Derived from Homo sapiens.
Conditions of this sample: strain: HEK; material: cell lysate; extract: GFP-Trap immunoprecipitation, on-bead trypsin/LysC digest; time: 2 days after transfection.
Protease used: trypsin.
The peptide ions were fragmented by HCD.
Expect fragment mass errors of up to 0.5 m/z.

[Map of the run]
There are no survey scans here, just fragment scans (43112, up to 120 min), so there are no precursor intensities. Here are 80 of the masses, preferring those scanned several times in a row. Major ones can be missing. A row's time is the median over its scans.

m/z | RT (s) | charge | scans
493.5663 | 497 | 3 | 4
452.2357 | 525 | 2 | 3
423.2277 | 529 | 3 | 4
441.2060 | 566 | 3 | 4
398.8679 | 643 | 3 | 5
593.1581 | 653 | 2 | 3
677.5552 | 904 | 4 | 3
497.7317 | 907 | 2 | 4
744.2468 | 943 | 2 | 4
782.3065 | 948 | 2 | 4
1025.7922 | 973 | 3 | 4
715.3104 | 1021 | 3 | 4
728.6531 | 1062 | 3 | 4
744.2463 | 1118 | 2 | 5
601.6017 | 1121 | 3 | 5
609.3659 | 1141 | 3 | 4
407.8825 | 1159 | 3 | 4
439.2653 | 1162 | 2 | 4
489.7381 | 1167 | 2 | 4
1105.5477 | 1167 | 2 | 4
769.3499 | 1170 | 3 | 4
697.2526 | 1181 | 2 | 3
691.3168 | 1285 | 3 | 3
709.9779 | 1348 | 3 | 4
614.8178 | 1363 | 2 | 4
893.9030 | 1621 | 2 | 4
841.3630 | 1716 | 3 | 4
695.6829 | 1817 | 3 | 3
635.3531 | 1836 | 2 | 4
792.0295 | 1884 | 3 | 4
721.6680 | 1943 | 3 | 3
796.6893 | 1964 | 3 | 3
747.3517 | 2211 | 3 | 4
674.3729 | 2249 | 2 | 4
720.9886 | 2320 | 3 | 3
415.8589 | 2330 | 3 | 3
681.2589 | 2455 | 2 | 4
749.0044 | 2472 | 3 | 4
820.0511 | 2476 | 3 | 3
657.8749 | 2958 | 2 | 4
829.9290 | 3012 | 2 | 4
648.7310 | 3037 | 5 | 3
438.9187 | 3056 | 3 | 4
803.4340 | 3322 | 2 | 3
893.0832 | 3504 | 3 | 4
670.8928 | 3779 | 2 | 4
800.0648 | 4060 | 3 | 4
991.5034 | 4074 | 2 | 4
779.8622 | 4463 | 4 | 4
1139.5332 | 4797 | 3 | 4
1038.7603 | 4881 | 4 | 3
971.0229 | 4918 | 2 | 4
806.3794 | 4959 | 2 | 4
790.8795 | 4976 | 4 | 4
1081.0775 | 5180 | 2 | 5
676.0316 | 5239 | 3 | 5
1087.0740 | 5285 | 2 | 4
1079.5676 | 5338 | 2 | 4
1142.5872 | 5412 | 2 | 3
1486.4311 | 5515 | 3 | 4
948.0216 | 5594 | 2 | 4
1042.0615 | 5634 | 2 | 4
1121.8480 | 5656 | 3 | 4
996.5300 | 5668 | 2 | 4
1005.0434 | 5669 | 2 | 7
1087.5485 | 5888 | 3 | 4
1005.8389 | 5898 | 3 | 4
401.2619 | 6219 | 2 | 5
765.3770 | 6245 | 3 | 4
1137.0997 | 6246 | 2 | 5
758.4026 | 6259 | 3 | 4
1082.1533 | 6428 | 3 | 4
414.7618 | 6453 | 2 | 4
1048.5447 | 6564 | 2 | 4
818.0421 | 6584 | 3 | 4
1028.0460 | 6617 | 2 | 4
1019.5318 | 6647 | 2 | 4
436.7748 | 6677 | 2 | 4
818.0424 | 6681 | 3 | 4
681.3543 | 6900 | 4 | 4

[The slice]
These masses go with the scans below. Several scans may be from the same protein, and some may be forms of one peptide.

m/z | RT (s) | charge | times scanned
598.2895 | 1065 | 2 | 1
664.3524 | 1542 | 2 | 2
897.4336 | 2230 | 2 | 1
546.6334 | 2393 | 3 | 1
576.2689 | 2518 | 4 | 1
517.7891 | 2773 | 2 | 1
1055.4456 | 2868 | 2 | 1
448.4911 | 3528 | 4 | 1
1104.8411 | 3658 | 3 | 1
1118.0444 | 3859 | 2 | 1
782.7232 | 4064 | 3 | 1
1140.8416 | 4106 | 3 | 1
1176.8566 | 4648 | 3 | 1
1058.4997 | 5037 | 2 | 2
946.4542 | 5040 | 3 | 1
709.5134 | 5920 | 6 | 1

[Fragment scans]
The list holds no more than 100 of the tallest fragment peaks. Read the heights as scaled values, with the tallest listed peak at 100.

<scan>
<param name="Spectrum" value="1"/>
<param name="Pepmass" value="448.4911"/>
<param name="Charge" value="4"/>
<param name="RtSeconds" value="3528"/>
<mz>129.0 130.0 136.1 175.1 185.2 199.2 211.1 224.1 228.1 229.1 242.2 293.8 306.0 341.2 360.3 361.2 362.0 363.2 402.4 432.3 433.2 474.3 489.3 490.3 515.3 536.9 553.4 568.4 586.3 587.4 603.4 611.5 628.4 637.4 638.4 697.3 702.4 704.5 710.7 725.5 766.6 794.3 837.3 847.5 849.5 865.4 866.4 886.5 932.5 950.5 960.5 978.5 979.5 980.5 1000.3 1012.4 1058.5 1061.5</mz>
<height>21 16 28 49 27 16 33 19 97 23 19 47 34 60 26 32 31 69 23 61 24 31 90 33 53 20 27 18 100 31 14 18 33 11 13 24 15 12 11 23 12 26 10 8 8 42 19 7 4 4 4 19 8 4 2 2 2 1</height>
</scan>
Ranked matches:
1. QRIGMARMFYHRPK | 0.90
From: ATP-binding cassette sub-family D member 1 (ABCD1, P33897)
Peak labels:
b5 586.3
b4²⁺ 228.1
b5²⁺ 293.8
b5 M+1 587.4
immonium Y 136.1
y11²⁺ 697.3
y1-H2O 129.0
y7 978.5
y9²⁺ 603.4
y6 847.5
y7 M+1 979.5
y7-H2O 960.5

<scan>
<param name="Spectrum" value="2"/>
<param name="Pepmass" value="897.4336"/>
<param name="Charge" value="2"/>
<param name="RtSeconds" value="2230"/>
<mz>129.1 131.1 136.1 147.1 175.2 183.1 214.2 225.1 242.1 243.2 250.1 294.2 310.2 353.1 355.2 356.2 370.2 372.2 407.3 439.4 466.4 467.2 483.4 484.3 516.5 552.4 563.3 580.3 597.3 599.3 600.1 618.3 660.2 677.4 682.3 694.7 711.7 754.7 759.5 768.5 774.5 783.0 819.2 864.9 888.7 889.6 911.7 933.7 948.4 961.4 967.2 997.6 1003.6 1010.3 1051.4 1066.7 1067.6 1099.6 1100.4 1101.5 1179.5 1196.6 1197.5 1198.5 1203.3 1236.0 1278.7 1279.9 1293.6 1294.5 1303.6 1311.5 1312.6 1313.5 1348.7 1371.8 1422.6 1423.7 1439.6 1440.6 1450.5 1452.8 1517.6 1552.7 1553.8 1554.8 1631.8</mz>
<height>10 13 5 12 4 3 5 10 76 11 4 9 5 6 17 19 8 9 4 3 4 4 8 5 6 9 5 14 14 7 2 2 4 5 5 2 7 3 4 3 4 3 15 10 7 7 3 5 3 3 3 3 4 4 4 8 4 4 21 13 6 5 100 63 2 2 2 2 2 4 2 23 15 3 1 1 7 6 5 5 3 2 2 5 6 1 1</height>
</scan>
Ranked matches:
1. LQLQNPPAIHGSGSGSCQ | 0.90
From: Kinetochore-associated protein DSN1 homolog (DSN1, Q9H410)
Peak labels:
y13 1197.5
b2 242.1
y13 M+1 1198.5
y14 1311.5
y12 1100.4
b3 355.2
y9 819.2
y14 M+1 1312.6
b5-NH3 580.3
b5 597.3
y12 M+1 1101.5
y1 147.1
y1-H2O 129.1
b2-NH3 225.1
b4 483.4
y13²⁺ 599.3
y15-NH3 1422.6
y13-H2O 1179.5
y15-NH3 M+1 1423.7
y8 682.3
a2 214.2
b6-NH3 677.4
y16 1552.7
b4-NH3 466.4
y2 250.1
y14-NH3 1294.5
y14-H2O 1293.6

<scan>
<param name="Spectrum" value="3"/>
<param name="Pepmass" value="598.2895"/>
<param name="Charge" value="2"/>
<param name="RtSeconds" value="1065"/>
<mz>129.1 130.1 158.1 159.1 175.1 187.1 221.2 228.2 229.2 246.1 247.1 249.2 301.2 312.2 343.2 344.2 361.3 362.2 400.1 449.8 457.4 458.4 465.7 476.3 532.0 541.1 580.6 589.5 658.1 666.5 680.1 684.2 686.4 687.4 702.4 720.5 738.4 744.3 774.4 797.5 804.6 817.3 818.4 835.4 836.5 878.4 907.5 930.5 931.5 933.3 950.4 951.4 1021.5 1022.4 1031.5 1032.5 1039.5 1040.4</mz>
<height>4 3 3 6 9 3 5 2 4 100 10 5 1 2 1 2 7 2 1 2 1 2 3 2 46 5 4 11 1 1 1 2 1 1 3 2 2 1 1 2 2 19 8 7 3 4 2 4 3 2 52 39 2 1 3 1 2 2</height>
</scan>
Ranked matches:
1. SASSGLGEFNAR | 0.90
From: Rab11 family-interacting protein 4 (RAB11FIP4, Q86YS3)
Peak labels:
y2 or b3 246.1
y9 or b10 950.4
prec-H2O²⁺ 589.5
y1 175.1
b2 159.1
y2-NH3 229.2
y1-NH3 158.1
b11 1021.5

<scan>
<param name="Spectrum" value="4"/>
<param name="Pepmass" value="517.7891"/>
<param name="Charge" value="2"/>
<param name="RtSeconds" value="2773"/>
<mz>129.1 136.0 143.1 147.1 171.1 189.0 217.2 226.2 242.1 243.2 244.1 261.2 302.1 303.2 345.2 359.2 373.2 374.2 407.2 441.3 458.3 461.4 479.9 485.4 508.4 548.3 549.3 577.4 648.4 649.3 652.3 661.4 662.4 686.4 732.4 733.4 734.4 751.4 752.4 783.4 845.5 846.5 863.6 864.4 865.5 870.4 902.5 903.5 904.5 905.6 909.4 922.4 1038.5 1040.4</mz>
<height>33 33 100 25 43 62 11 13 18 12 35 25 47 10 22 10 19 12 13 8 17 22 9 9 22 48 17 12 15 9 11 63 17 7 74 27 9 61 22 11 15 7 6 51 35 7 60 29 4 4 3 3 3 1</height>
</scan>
Ranked matches:
1. AVICAGLYPK | 0.90
From: ATP-dependent DNA/RNA helicase DHX36 (DHX36, Q9H2U1)
Peak labels:
a2 143.1
y7 751.4
y8 864.4
b2 171.1
y8 M+1 865.5
y2 244.1
y1-H2O 129.1
immonium Y 136.0
y1 147.1
y7 M+1 752.4
b5 458.3
y6 648.4
y3 407.2
y2-H2O 226.2
y5 577.4
a4 359.2
b9-H2O 870.4

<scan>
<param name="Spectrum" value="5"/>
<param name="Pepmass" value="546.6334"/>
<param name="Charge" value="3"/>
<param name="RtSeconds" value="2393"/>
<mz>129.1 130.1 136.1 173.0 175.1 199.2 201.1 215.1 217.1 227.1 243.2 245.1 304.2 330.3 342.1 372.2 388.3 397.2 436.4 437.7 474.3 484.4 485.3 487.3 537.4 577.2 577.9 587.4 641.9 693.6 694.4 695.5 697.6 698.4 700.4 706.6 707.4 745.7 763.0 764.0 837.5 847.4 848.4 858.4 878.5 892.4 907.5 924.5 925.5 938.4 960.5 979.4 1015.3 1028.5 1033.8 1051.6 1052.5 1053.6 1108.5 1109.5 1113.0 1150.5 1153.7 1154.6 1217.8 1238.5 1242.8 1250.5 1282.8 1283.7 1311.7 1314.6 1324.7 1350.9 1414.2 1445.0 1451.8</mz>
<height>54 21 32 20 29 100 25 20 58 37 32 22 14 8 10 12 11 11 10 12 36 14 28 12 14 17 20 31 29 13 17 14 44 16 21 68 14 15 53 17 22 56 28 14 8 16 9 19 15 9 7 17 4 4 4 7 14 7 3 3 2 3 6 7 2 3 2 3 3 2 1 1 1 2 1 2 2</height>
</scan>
Ranked matches:
1. ILEETQSHLIAVER | 0.99
From: Tetratricopeptide repeat protein 28 (TTC28, Q96AY4)
Peak labels:
a2 199.2
y12²⁺ 706.6
y13²⁺ 763.0
b2 227.1
y4 474.3
b4²⁺ 243.2
y5 587.4
y1 175.1
y11²⁺ 641.9
b4 485.3
y7 837.5
y6 700.4
y8 924.5
y10²⁺ 577.2
y9 1052.5
y2 304.2
y8-NH3 907.5
b8 938.4
b9 1051.6
y9 M+1 1053.6
y10 1153.7
y11 1282.8
y11 M+1 1283.7

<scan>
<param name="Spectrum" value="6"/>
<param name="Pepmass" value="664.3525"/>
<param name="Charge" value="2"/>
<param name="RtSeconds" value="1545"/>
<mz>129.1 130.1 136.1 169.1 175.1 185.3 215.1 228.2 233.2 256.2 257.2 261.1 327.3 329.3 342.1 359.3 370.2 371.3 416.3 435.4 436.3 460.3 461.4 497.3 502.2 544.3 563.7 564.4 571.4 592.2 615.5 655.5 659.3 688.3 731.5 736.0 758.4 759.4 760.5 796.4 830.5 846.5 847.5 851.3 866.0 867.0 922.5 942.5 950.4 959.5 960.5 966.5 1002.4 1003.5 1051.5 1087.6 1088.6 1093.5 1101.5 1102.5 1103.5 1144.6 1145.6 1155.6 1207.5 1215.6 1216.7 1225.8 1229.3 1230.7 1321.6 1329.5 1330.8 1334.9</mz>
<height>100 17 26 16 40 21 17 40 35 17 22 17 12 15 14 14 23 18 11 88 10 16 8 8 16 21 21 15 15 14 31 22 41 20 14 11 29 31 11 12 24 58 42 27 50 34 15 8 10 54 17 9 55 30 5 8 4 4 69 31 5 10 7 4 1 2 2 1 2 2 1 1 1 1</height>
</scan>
Ranked matches:
1. IAALQCMHALTR | 0.90
From: MMS19 nucleotide excision repair protein homolog (MMS19, Q96T76)
Peak labels:
y8 959.5
y1 175.1
a3 228.2
b8-NH3 851.3
prec-H2O²⁺ 655.5
b2 185.3
y8 M+1 960.5
b3 256.2
y4 460.3
b9-NH3 922.5
b7 731.5
y7²⁺ 416.3
b5 497.3
y8-NH3 942.5

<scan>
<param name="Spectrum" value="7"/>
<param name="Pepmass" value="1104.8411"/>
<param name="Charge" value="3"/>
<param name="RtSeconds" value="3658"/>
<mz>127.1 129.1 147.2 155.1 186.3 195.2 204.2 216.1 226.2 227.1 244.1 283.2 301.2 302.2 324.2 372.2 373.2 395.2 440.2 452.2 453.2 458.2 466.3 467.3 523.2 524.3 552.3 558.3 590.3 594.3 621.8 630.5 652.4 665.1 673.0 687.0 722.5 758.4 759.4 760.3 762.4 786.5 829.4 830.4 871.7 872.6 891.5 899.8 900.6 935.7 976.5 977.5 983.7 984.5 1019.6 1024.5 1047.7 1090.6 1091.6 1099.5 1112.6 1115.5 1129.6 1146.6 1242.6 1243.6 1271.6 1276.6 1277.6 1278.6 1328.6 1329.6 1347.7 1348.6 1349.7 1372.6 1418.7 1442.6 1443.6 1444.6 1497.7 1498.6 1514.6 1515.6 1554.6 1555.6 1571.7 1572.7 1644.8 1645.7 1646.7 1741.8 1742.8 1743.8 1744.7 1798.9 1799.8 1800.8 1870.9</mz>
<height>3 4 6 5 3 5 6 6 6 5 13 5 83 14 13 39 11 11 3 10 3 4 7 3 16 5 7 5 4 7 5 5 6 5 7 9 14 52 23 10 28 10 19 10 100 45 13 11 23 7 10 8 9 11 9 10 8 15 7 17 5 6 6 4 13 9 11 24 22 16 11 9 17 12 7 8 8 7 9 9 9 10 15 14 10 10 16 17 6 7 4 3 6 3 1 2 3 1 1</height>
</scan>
Ranked matches:
1. QDPGTDRTEDSGLAAGPPEAAGENFAPCSVAPGK | 0.90
From: FLYWCH family member 2 (FLYWCH2, Q96CP2)
Peak labels:
y18²⁺ 871.7
y3 301.2
y8 758.4
y4 372.2
y13 1276.6
y8 M+1 759.4
y13 M+1 1277.6
y9 829.4
y24²⁺ 1099.5
b16 M+1 1572.7
y14 1347.7
b16 1571.7
b15 1514.6
y11 1090.6
b15 M+1 1515.6
b14²⁺ 722.5
b3-NH3 324.2
b2 244.1
b25²⁺ 1242.6
y14 M+1 1348.6
y4 M+1 373.2
b16²⁺ 786.5
y10 976.5
y9 M+1 830.4
b13²⁺ 687.0
b14 1443.6
b15-NH3 or b31-H2O²⁺ 1497.7
b14 M+1 1444.6
b20²⁺ 983.7
b13 1372.6
y15 1418.7
y10 M+1 977.5
y11 M+1 1091.6
y20²⁺ 935.7
y17 M+1 1645.7
y2 204.2
y1 147.2
y17 1644.8
b10 1115.5
a2 216.1
b12²⁺ 630.5
y3-H2O 283.2
y1-H2O 129.1
y18 1741.8
y19 1798.9

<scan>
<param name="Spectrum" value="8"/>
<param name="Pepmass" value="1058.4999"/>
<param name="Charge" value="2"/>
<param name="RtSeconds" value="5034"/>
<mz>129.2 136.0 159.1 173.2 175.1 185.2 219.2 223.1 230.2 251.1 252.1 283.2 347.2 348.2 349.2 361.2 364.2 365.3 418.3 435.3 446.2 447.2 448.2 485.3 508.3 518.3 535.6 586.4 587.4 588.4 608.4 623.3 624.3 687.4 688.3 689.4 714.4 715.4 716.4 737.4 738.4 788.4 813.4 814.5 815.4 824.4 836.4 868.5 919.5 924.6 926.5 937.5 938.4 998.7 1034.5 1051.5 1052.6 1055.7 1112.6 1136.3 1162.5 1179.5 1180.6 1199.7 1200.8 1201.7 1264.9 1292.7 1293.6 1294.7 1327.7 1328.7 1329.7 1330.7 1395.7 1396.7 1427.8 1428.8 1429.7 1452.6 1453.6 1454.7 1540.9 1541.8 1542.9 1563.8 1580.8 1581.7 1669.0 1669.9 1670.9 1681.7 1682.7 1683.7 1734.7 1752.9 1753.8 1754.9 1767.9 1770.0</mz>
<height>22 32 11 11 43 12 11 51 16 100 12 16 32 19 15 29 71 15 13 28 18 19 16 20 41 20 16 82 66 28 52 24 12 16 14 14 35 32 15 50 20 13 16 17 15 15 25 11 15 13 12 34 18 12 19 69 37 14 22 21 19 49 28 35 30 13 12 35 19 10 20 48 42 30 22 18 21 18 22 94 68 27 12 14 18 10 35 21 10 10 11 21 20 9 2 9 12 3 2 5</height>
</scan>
Ranked matches:
1. SYIATQGCLQNTVNDFWR | 0.90
From: Tyrosine-protein phosphatase non-receptor type 11 (PTPN11, Q06124)
Peak labels:
b2 251.1
y12 1452.6
b3 364.2
y8 1051.5
y12 M+1 1453.6
a2 223.1
y5 737.4
y9 1179.5
y1 175.1
y3 508.3
y8 M+1 1052.6
y13 1580.8
y10 1292.7
y7 or b9 937.5
immonium Y 136.0
y2 361.2
b4 435.3
y9 M+1 1180.6
y6 836.4
y4 623.3
y11 1395.7
y14 1681.7
y13 M+1 1581.7
b5-H2O 518.3
y14 M+1 1682.7
y5 M+1 738.4
b11-NH3 or y9-NH3 1162.5
y10 M+1 1293.6
y8-NH3 1034.5
y11 M+1 1396.7
b8 824.4
b3 M+1 365.3
b9-H2O or y7-H2O 919.5
y4 M+1 624.3
y15 M+1 1753.8
immonium W 159.1
y13-NH3 1563.8
y15 1752.9

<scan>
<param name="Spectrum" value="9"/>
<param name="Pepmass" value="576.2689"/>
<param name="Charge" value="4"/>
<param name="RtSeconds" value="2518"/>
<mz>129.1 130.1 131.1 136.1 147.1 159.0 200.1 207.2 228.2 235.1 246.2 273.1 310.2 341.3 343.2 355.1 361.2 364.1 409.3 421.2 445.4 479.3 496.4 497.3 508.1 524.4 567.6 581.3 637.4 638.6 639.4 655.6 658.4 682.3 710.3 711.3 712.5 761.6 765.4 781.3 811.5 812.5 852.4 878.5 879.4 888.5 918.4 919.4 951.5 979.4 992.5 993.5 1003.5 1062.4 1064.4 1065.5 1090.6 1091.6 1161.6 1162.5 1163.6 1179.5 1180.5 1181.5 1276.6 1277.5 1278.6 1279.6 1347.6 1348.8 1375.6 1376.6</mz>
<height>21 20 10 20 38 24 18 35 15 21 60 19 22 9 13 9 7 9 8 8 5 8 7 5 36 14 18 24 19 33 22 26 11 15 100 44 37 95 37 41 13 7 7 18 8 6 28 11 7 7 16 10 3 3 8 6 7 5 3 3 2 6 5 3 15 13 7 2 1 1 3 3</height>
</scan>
Ranked matches:
1. RYTCGEAPDYDRSQWLDVK | 0.90
From: Glutathione S-transferase Mu 3 (GSTM3, P21266)
Peak labels:
b6 710.3
y12²⁺ 761.6
y2 246.2
b6 M+1 711.3
b7 781.3
y1 147.1
y11²⁺ 712.5
y12³⁺ 508.1
y10²⁺ 655.6
b5 581.3
immonium W 159.0
y1-H2O or a1 129.1
immonium Y 136.1
b8 878.5
a6 682.3
y2-H2O 228.2
b4 524.4
y3-H2O 343.2
b8 M+1 879.4
b3 421.2
y3 361.2
y14-H2O²⁺ 852.4

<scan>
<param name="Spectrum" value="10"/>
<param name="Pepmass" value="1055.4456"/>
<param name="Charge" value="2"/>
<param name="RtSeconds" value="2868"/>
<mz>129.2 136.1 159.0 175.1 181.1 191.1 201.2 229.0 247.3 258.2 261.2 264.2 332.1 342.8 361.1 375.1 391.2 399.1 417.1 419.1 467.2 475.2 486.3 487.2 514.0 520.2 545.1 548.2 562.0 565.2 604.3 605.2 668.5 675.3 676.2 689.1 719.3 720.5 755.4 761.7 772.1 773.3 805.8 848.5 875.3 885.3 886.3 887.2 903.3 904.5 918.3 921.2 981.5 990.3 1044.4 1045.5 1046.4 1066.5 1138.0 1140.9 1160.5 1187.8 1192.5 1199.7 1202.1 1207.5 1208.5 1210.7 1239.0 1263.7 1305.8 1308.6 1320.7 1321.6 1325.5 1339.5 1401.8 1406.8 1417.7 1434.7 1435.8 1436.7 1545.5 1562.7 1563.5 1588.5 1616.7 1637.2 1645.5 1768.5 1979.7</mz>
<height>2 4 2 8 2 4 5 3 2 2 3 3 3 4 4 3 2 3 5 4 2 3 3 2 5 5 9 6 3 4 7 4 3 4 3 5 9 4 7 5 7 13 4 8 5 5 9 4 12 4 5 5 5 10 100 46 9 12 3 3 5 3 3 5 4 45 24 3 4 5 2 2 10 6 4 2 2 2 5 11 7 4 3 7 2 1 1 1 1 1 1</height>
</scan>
Ranked matches:
1. MPCSEQNLYPVEDENGER | 0.90
From: Poly(ADP-ribose) glycohydrolase (PARG, Q86W56)
Peak labels:
y9 1044.4
y9 M+1 1045.5
y10 1207.5
y10 M+1 1208.5
b7-NH3 773.3
b8 903.3
b9 1066.5
y12 1434.7
y17²⁺ 990.3
y11 1320.7
b8-NH3 886.3
y6 719.3
y7 848.5
y1 175.1
y13 1562.7
y12 M+1 1435.8
y5 604.3
b5 548.2
y11 M+1 1321.6
y12-NH3 1417.7
b8-H2O 885.3
a5 520.2
a8 875.3
a2 201.2
immonium Y 136.1
y3 361.1
b8 M+1 904.5
b8-NH3 M+1 887.2
b4 419.1
b6 676.2
b3 332.1
y4 475.2
b2 229.0
a4 391.2

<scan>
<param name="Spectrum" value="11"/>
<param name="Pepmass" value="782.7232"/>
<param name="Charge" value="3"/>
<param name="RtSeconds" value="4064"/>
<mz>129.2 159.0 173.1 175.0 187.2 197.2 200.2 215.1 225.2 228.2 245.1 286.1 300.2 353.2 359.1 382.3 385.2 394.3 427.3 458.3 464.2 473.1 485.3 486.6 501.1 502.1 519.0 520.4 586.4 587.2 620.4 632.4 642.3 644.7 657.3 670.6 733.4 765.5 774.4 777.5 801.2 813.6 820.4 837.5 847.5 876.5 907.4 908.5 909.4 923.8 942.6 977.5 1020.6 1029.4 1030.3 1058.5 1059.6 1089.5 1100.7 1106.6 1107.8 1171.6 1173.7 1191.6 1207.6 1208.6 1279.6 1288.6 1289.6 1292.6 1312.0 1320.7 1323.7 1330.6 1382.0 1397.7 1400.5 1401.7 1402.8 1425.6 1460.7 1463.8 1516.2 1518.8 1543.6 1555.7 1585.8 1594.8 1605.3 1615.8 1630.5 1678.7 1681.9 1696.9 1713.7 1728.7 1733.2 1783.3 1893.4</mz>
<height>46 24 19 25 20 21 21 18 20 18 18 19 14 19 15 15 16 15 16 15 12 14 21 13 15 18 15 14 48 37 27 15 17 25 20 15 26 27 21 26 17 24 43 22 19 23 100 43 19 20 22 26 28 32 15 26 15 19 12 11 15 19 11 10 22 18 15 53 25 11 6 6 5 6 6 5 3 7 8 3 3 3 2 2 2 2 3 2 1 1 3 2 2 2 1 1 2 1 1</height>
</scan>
Ranked matches:
1. TGMNDLNAKLPGNISSLNVECR | 0.90
From: Poly(ADP-ribose) glycohydrolase (PARG, Q86W56)
Peak labels:
y8 907.4
y12 1288.6
y7 820.4
y8 M+1 908.5
y19²⁺ 1029.4
y9 1020.6
y5 620.4
y14²⁺ 765.5
y6 733.4
b10 1058.5
y12²⁺ 644.7
y1 175.0
y12 M+1 1289.6
b2 159.0
b5-NH3 502.1
y15²⁺ 801.2
b6 632.4
b5-H2O 501.1
b5 519.0
b10 M+1 1059.6
b9²⁺ 473.1
y11 1191.6
y13 M+1 1402.8
y13 1401.7
a16 1585.8

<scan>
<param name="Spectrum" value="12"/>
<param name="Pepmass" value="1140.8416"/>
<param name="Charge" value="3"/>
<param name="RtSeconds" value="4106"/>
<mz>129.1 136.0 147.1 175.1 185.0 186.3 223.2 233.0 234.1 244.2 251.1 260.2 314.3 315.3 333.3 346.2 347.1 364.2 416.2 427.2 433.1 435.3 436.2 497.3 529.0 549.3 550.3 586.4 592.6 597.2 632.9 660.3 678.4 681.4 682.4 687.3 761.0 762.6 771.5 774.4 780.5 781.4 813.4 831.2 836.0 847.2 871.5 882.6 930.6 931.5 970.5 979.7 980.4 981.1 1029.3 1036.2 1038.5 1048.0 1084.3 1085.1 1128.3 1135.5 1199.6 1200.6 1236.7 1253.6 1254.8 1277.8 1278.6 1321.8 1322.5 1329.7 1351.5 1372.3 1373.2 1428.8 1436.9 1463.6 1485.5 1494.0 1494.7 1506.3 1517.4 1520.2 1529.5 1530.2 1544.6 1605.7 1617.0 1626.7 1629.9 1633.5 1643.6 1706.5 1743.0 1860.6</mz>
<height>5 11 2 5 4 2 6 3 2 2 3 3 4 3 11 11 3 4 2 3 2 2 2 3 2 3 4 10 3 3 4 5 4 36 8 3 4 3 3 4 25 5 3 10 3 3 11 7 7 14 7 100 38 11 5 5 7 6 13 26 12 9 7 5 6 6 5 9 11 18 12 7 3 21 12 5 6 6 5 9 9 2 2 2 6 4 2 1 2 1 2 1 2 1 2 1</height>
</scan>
Ranked matches:
1. YSLADQTSGDQSPLPPCTPTPPCAEMREDSAR | 0.90
From: Tyrosine-protein phosphatase non-receptor type 11 (PTPN11, Q06124)
Peak labels:
y18²⁺ 979.7
b19²⁺ 980.4
y12²⁺ 681.4
y14²⁺ 780.5
y26²⁺ 1372.3
y25²⁺ 1321.8
y20²⁺ 1084.3
y21²⁺ 1128.3
b3-H2O 346.2
immonium Y 136.0
y3 333.3
y15²⁺ 831.2
y24²⁺ 1277.8
y28²⁺ 1494.0
b10 1038.5
y16²⁺ 882.6
b12 1253.6
y29²⁺ 1529.5
b14 1463.6
a2 223.2
y19²⁺ 1036.2
b12 M+1 1254.8
b6-H2O 660.3
y1 175.1
b5 550.3
y11²⁺ 632.9
b3 364.2
b6 678.4
b2 251.1
b2-H2O 233.0
y8²⁺ 497.3
b4 435.3

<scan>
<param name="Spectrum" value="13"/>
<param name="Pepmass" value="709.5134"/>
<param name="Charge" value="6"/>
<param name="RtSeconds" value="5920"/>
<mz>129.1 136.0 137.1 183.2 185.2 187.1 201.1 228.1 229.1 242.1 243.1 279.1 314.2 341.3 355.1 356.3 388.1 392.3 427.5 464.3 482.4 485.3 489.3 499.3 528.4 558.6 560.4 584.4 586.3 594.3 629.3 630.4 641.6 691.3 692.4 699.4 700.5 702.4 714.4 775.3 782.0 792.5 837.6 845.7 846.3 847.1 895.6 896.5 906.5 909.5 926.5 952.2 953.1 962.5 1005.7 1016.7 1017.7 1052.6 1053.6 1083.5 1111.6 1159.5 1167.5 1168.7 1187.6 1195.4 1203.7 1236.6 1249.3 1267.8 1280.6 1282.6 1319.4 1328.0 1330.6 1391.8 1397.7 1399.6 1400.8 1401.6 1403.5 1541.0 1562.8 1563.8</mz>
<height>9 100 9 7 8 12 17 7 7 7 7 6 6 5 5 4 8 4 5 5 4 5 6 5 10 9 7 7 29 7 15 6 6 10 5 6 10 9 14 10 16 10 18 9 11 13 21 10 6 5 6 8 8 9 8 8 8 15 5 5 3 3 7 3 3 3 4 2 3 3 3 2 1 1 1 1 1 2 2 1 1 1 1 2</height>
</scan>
Ranked matches:
1. IQNTGDYYDLYGGEKFATLAELVQYYMEHHGQLKEK | 0.90
From: Tyrosine-protein phosphatase non-receptor type 11 (PTPN11, Q06124)
Peak labels:
immonium Y 136.0
y14²⁺ 895.6
y12²⁺ 782.0
b6 629.3
b7-NH3 775.3
b7 792.5
y11²⁺ 700.5
y1-H2O 129.1
y6 702.4
y16²⁺ 1016.7
y15²⁺ 952.2
b2 242.1
b6 M+1 630.4
y4-H2O 499.3
y19²⁺ 1159.5
y10 1236.6
y11 1399.6
y12 1562.8
b12 1403.5

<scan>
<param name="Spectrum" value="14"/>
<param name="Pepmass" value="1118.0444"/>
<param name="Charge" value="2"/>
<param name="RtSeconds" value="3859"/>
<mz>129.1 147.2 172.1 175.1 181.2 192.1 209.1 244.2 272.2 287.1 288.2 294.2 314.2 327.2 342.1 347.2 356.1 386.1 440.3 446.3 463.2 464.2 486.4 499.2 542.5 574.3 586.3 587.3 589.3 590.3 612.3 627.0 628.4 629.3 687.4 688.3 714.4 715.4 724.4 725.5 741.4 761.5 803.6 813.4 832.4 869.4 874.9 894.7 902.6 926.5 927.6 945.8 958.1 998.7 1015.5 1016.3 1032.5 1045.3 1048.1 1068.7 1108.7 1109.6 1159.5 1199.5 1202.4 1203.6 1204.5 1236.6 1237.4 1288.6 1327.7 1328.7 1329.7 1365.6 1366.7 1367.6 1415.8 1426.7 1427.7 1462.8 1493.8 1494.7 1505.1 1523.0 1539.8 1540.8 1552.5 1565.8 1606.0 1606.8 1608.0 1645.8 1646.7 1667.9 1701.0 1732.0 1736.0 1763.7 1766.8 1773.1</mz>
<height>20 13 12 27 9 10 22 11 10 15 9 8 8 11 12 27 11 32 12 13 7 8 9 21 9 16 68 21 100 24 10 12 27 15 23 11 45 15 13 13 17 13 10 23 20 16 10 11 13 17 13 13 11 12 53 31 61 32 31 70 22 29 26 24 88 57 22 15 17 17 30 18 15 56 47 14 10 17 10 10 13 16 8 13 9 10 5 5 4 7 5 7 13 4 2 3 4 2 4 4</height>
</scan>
Ranked matches:
1. NGDVIELKYPLNCADPTSER as its M+1 isotope | 0.90
From: Tyrosine-protein phosphatase non-receptor type 11 (PTPN11, Q06124)
Peak labels:
y5 589.3
y11 1202.4
b9 1032.5
y11 M+1 1203.6
y12 1365.6
b9-NH3 1015.5
y12 M+1 1366.7
b4 386.1
b6 628.4
y1 175.1
y5 M+1 590.3
prec-H2O²⁺ 1108.7
b5 499.2
b7 741.4
b8 869.4
b3 287.1
y13 1493.8
b7-NH3 724.4
b2 172.1
b15 1645.8
y14 1606.8
y15 1736.0

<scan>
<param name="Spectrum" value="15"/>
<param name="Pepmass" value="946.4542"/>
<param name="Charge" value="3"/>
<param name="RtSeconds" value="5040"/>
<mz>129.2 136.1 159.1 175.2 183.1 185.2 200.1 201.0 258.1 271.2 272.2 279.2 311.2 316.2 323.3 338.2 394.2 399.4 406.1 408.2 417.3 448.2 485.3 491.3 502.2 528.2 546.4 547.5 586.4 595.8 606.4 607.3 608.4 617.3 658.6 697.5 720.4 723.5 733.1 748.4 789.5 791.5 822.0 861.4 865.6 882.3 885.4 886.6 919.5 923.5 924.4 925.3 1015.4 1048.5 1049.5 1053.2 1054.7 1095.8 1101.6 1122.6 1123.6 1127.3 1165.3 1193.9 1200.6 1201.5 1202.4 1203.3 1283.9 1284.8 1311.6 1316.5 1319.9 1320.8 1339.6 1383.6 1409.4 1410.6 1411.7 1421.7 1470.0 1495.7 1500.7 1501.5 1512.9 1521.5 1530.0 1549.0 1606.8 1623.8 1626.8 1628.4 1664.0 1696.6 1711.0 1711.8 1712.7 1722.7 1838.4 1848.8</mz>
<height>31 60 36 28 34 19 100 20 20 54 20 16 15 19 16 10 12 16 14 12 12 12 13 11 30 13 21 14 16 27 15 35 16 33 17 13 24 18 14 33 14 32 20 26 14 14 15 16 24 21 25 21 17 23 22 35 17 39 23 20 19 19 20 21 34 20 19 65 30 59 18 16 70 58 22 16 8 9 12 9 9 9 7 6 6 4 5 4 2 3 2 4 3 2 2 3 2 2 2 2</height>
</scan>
Ranked matches:
1. AQAYGELGSLHSQLGNYEQAISCLER | 0.90
From: Tetratricopeptide repeat protein 28 (TTC28, Q96AY4)
Peak labels:
b2 200.1
y24²⁺ 1319.9
immonium Y 136.1
b3 271.2
y5 607.3
y19²⁺ 1053.2
y13²⁺ 748.4
y7 791.5
y4-H2O 502.2
y1 175.2
y16²⁺ 924.4
y8 919.5
y6 720.4
y9 1048.5
y21-H2O²⁺ 1165.3
y25²⁺ 1383.6
y5 M+1 608.4
b17-H2O²⁺ 886.6
y3-H2O 399.4
y10²⁺ 606.4
y3 417.3
b5 491.3
y13 1495.7
b15 1512.9
y14 1623.8
b16 1626.8
y14-NH3 1606.8
y15 1711.0

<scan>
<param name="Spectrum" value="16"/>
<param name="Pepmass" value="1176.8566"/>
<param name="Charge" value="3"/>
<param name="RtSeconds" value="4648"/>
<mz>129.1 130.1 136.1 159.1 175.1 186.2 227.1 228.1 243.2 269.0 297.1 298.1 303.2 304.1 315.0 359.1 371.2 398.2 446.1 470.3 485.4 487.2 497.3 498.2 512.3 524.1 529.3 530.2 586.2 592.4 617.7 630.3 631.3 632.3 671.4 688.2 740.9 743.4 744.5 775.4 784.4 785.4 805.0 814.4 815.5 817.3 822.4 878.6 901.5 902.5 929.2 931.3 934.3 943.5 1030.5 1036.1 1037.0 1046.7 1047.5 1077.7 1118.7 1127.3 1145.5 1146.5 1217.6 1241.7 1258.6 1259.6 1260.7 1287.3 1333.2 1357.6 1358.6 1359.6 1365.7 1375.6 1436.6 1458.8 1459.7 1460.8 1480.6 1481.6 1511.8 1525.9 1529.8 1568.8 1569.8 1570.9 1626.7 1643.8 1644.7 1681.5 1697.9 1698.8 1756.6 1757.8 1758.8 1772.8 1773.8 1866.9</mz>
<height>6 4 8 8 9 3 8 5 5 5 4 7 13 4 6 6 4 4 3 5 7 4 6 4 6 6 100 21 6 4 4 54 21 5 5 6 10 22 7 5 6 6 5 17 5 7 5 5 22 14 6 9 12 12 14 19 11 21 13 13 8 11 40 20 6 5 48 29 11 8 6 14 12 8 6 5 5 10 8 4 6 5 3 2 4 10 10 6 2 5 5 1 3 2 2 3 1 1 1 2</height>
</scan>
Ranked matches:
1. NDESNKENSSEMDYLENATVIDESALTPEQR | 0.99
From: Terminal uridylyltransferase 4 (TUT4, Q5TAX3)
Peak labels:
y4 529.3
y5 630.3
y11 1258.6
y10 1145.5
y11 M+1 1259.6
y6 743.4
y8 901.5
y4 M+1 530.2
y5 M+1 631.3
y10 M+1 1146.5
b18²⁺ 1036.1
y7 814.4
y8 M+1 902.5
y9 1030.5
y12 1357.6
y2 303.2
b19-H2O²⁺ 1077.7
b16-H2O²⁺ or y17-H2O²⁺ 934.3
y12 M+1 1358.6
b16²⁺ or y17²⁺ 943.5
b20-H2O²⁺ or b20-NH3²⁺ 1127.3
y13 1458.8
b13²⁺ 740.9
y1 175.1
b8 931.3
immonium Y 136.1
y13 M+1 1459.7
y6 M+1 744.5
b7 817.3
y4-NH3 512.3
b13 1480.6
b3 359.1
b6 688.2
y7 M+1 815.5
b13 M+1 1481.6
y14 1529.8
b4 446.1
y14-H2O 1511.8
b15 1756.6
y16 1772.8
y16 M+1 1773.8

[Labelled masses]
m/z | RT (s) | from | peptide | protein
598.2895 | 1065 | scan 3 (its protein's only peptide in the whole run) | SASSGLGEFNAR | RAB11FIP4 (rests on one peptide)
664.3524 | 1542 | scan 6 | IAALQCMHALTR | MMS19
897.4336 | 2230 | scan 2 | LQLQNPPAIHGSGSGSCQ | DSN1
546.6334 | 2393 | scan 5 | ILEETQSHLIAVER | TTC28
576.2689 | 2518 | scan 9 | RYTCGEAPDYDRSQWLDVK | GSTM3
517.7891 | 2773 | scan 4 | AVICAGLYPK | DHX36
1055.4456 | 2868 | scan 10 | MPCSEQNLYPVEDENGER | PARG
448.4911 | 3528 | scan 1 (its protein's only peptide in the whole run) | QRIGMARMFYHRPK | ABCD1 (rests on one peptide)
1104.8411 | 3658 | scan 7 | QDPGTDRTEDSGLAAGPPEAAGENFAPCSVAPGK | FLYWCH2
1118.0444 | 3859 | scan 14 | NGDVIELKYPLNCADPTSER as its M+1 isotope | PTPN11
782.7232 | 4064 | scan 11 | TGMNDLNAKLPGNISSLNVECR | PARG
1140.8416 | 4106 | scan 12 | YSLADQTSGDQSPLPPCTPTPPCAEMREDSAR | PTPN11
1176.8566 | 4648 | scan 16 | NDESNKENSSEMDYLENATVIDESALTPEQR | TUT4
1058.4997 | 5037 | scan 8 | SYIATQGCLQNTVNDFWR | PTPN11
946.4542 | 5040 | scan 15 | AQAYGELGSLHSQLGNYEQAISCLER | TTC28
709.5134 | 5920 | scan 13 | IQNTGDYYDLYGGEKFATLAELVQYYMEHHGQLKEK | PTPN11

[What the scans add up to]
- Scans 5 and 15: 2 peptides of Tetratricopeptide repeat protein 28 (TTC28, Q96AY4). These scans cover residues 957-982 and 2166-2179 of its 2481 residues.
- Scans 8, 12, 13 and 14: 4 peptides of Tyrosine-protein phosphatase non-receptor type 11 (PTPN11, Q06124). These scans cover residues 56-111, 326-343 and 547-578 of its 593 residues.
- Scans 10 and 11: 2 peptides of Poly(ADP-ribose) glycohydrolase (PARG, Q86W56). These scans cover residues 377-398 and 513-530 of its 976 residues.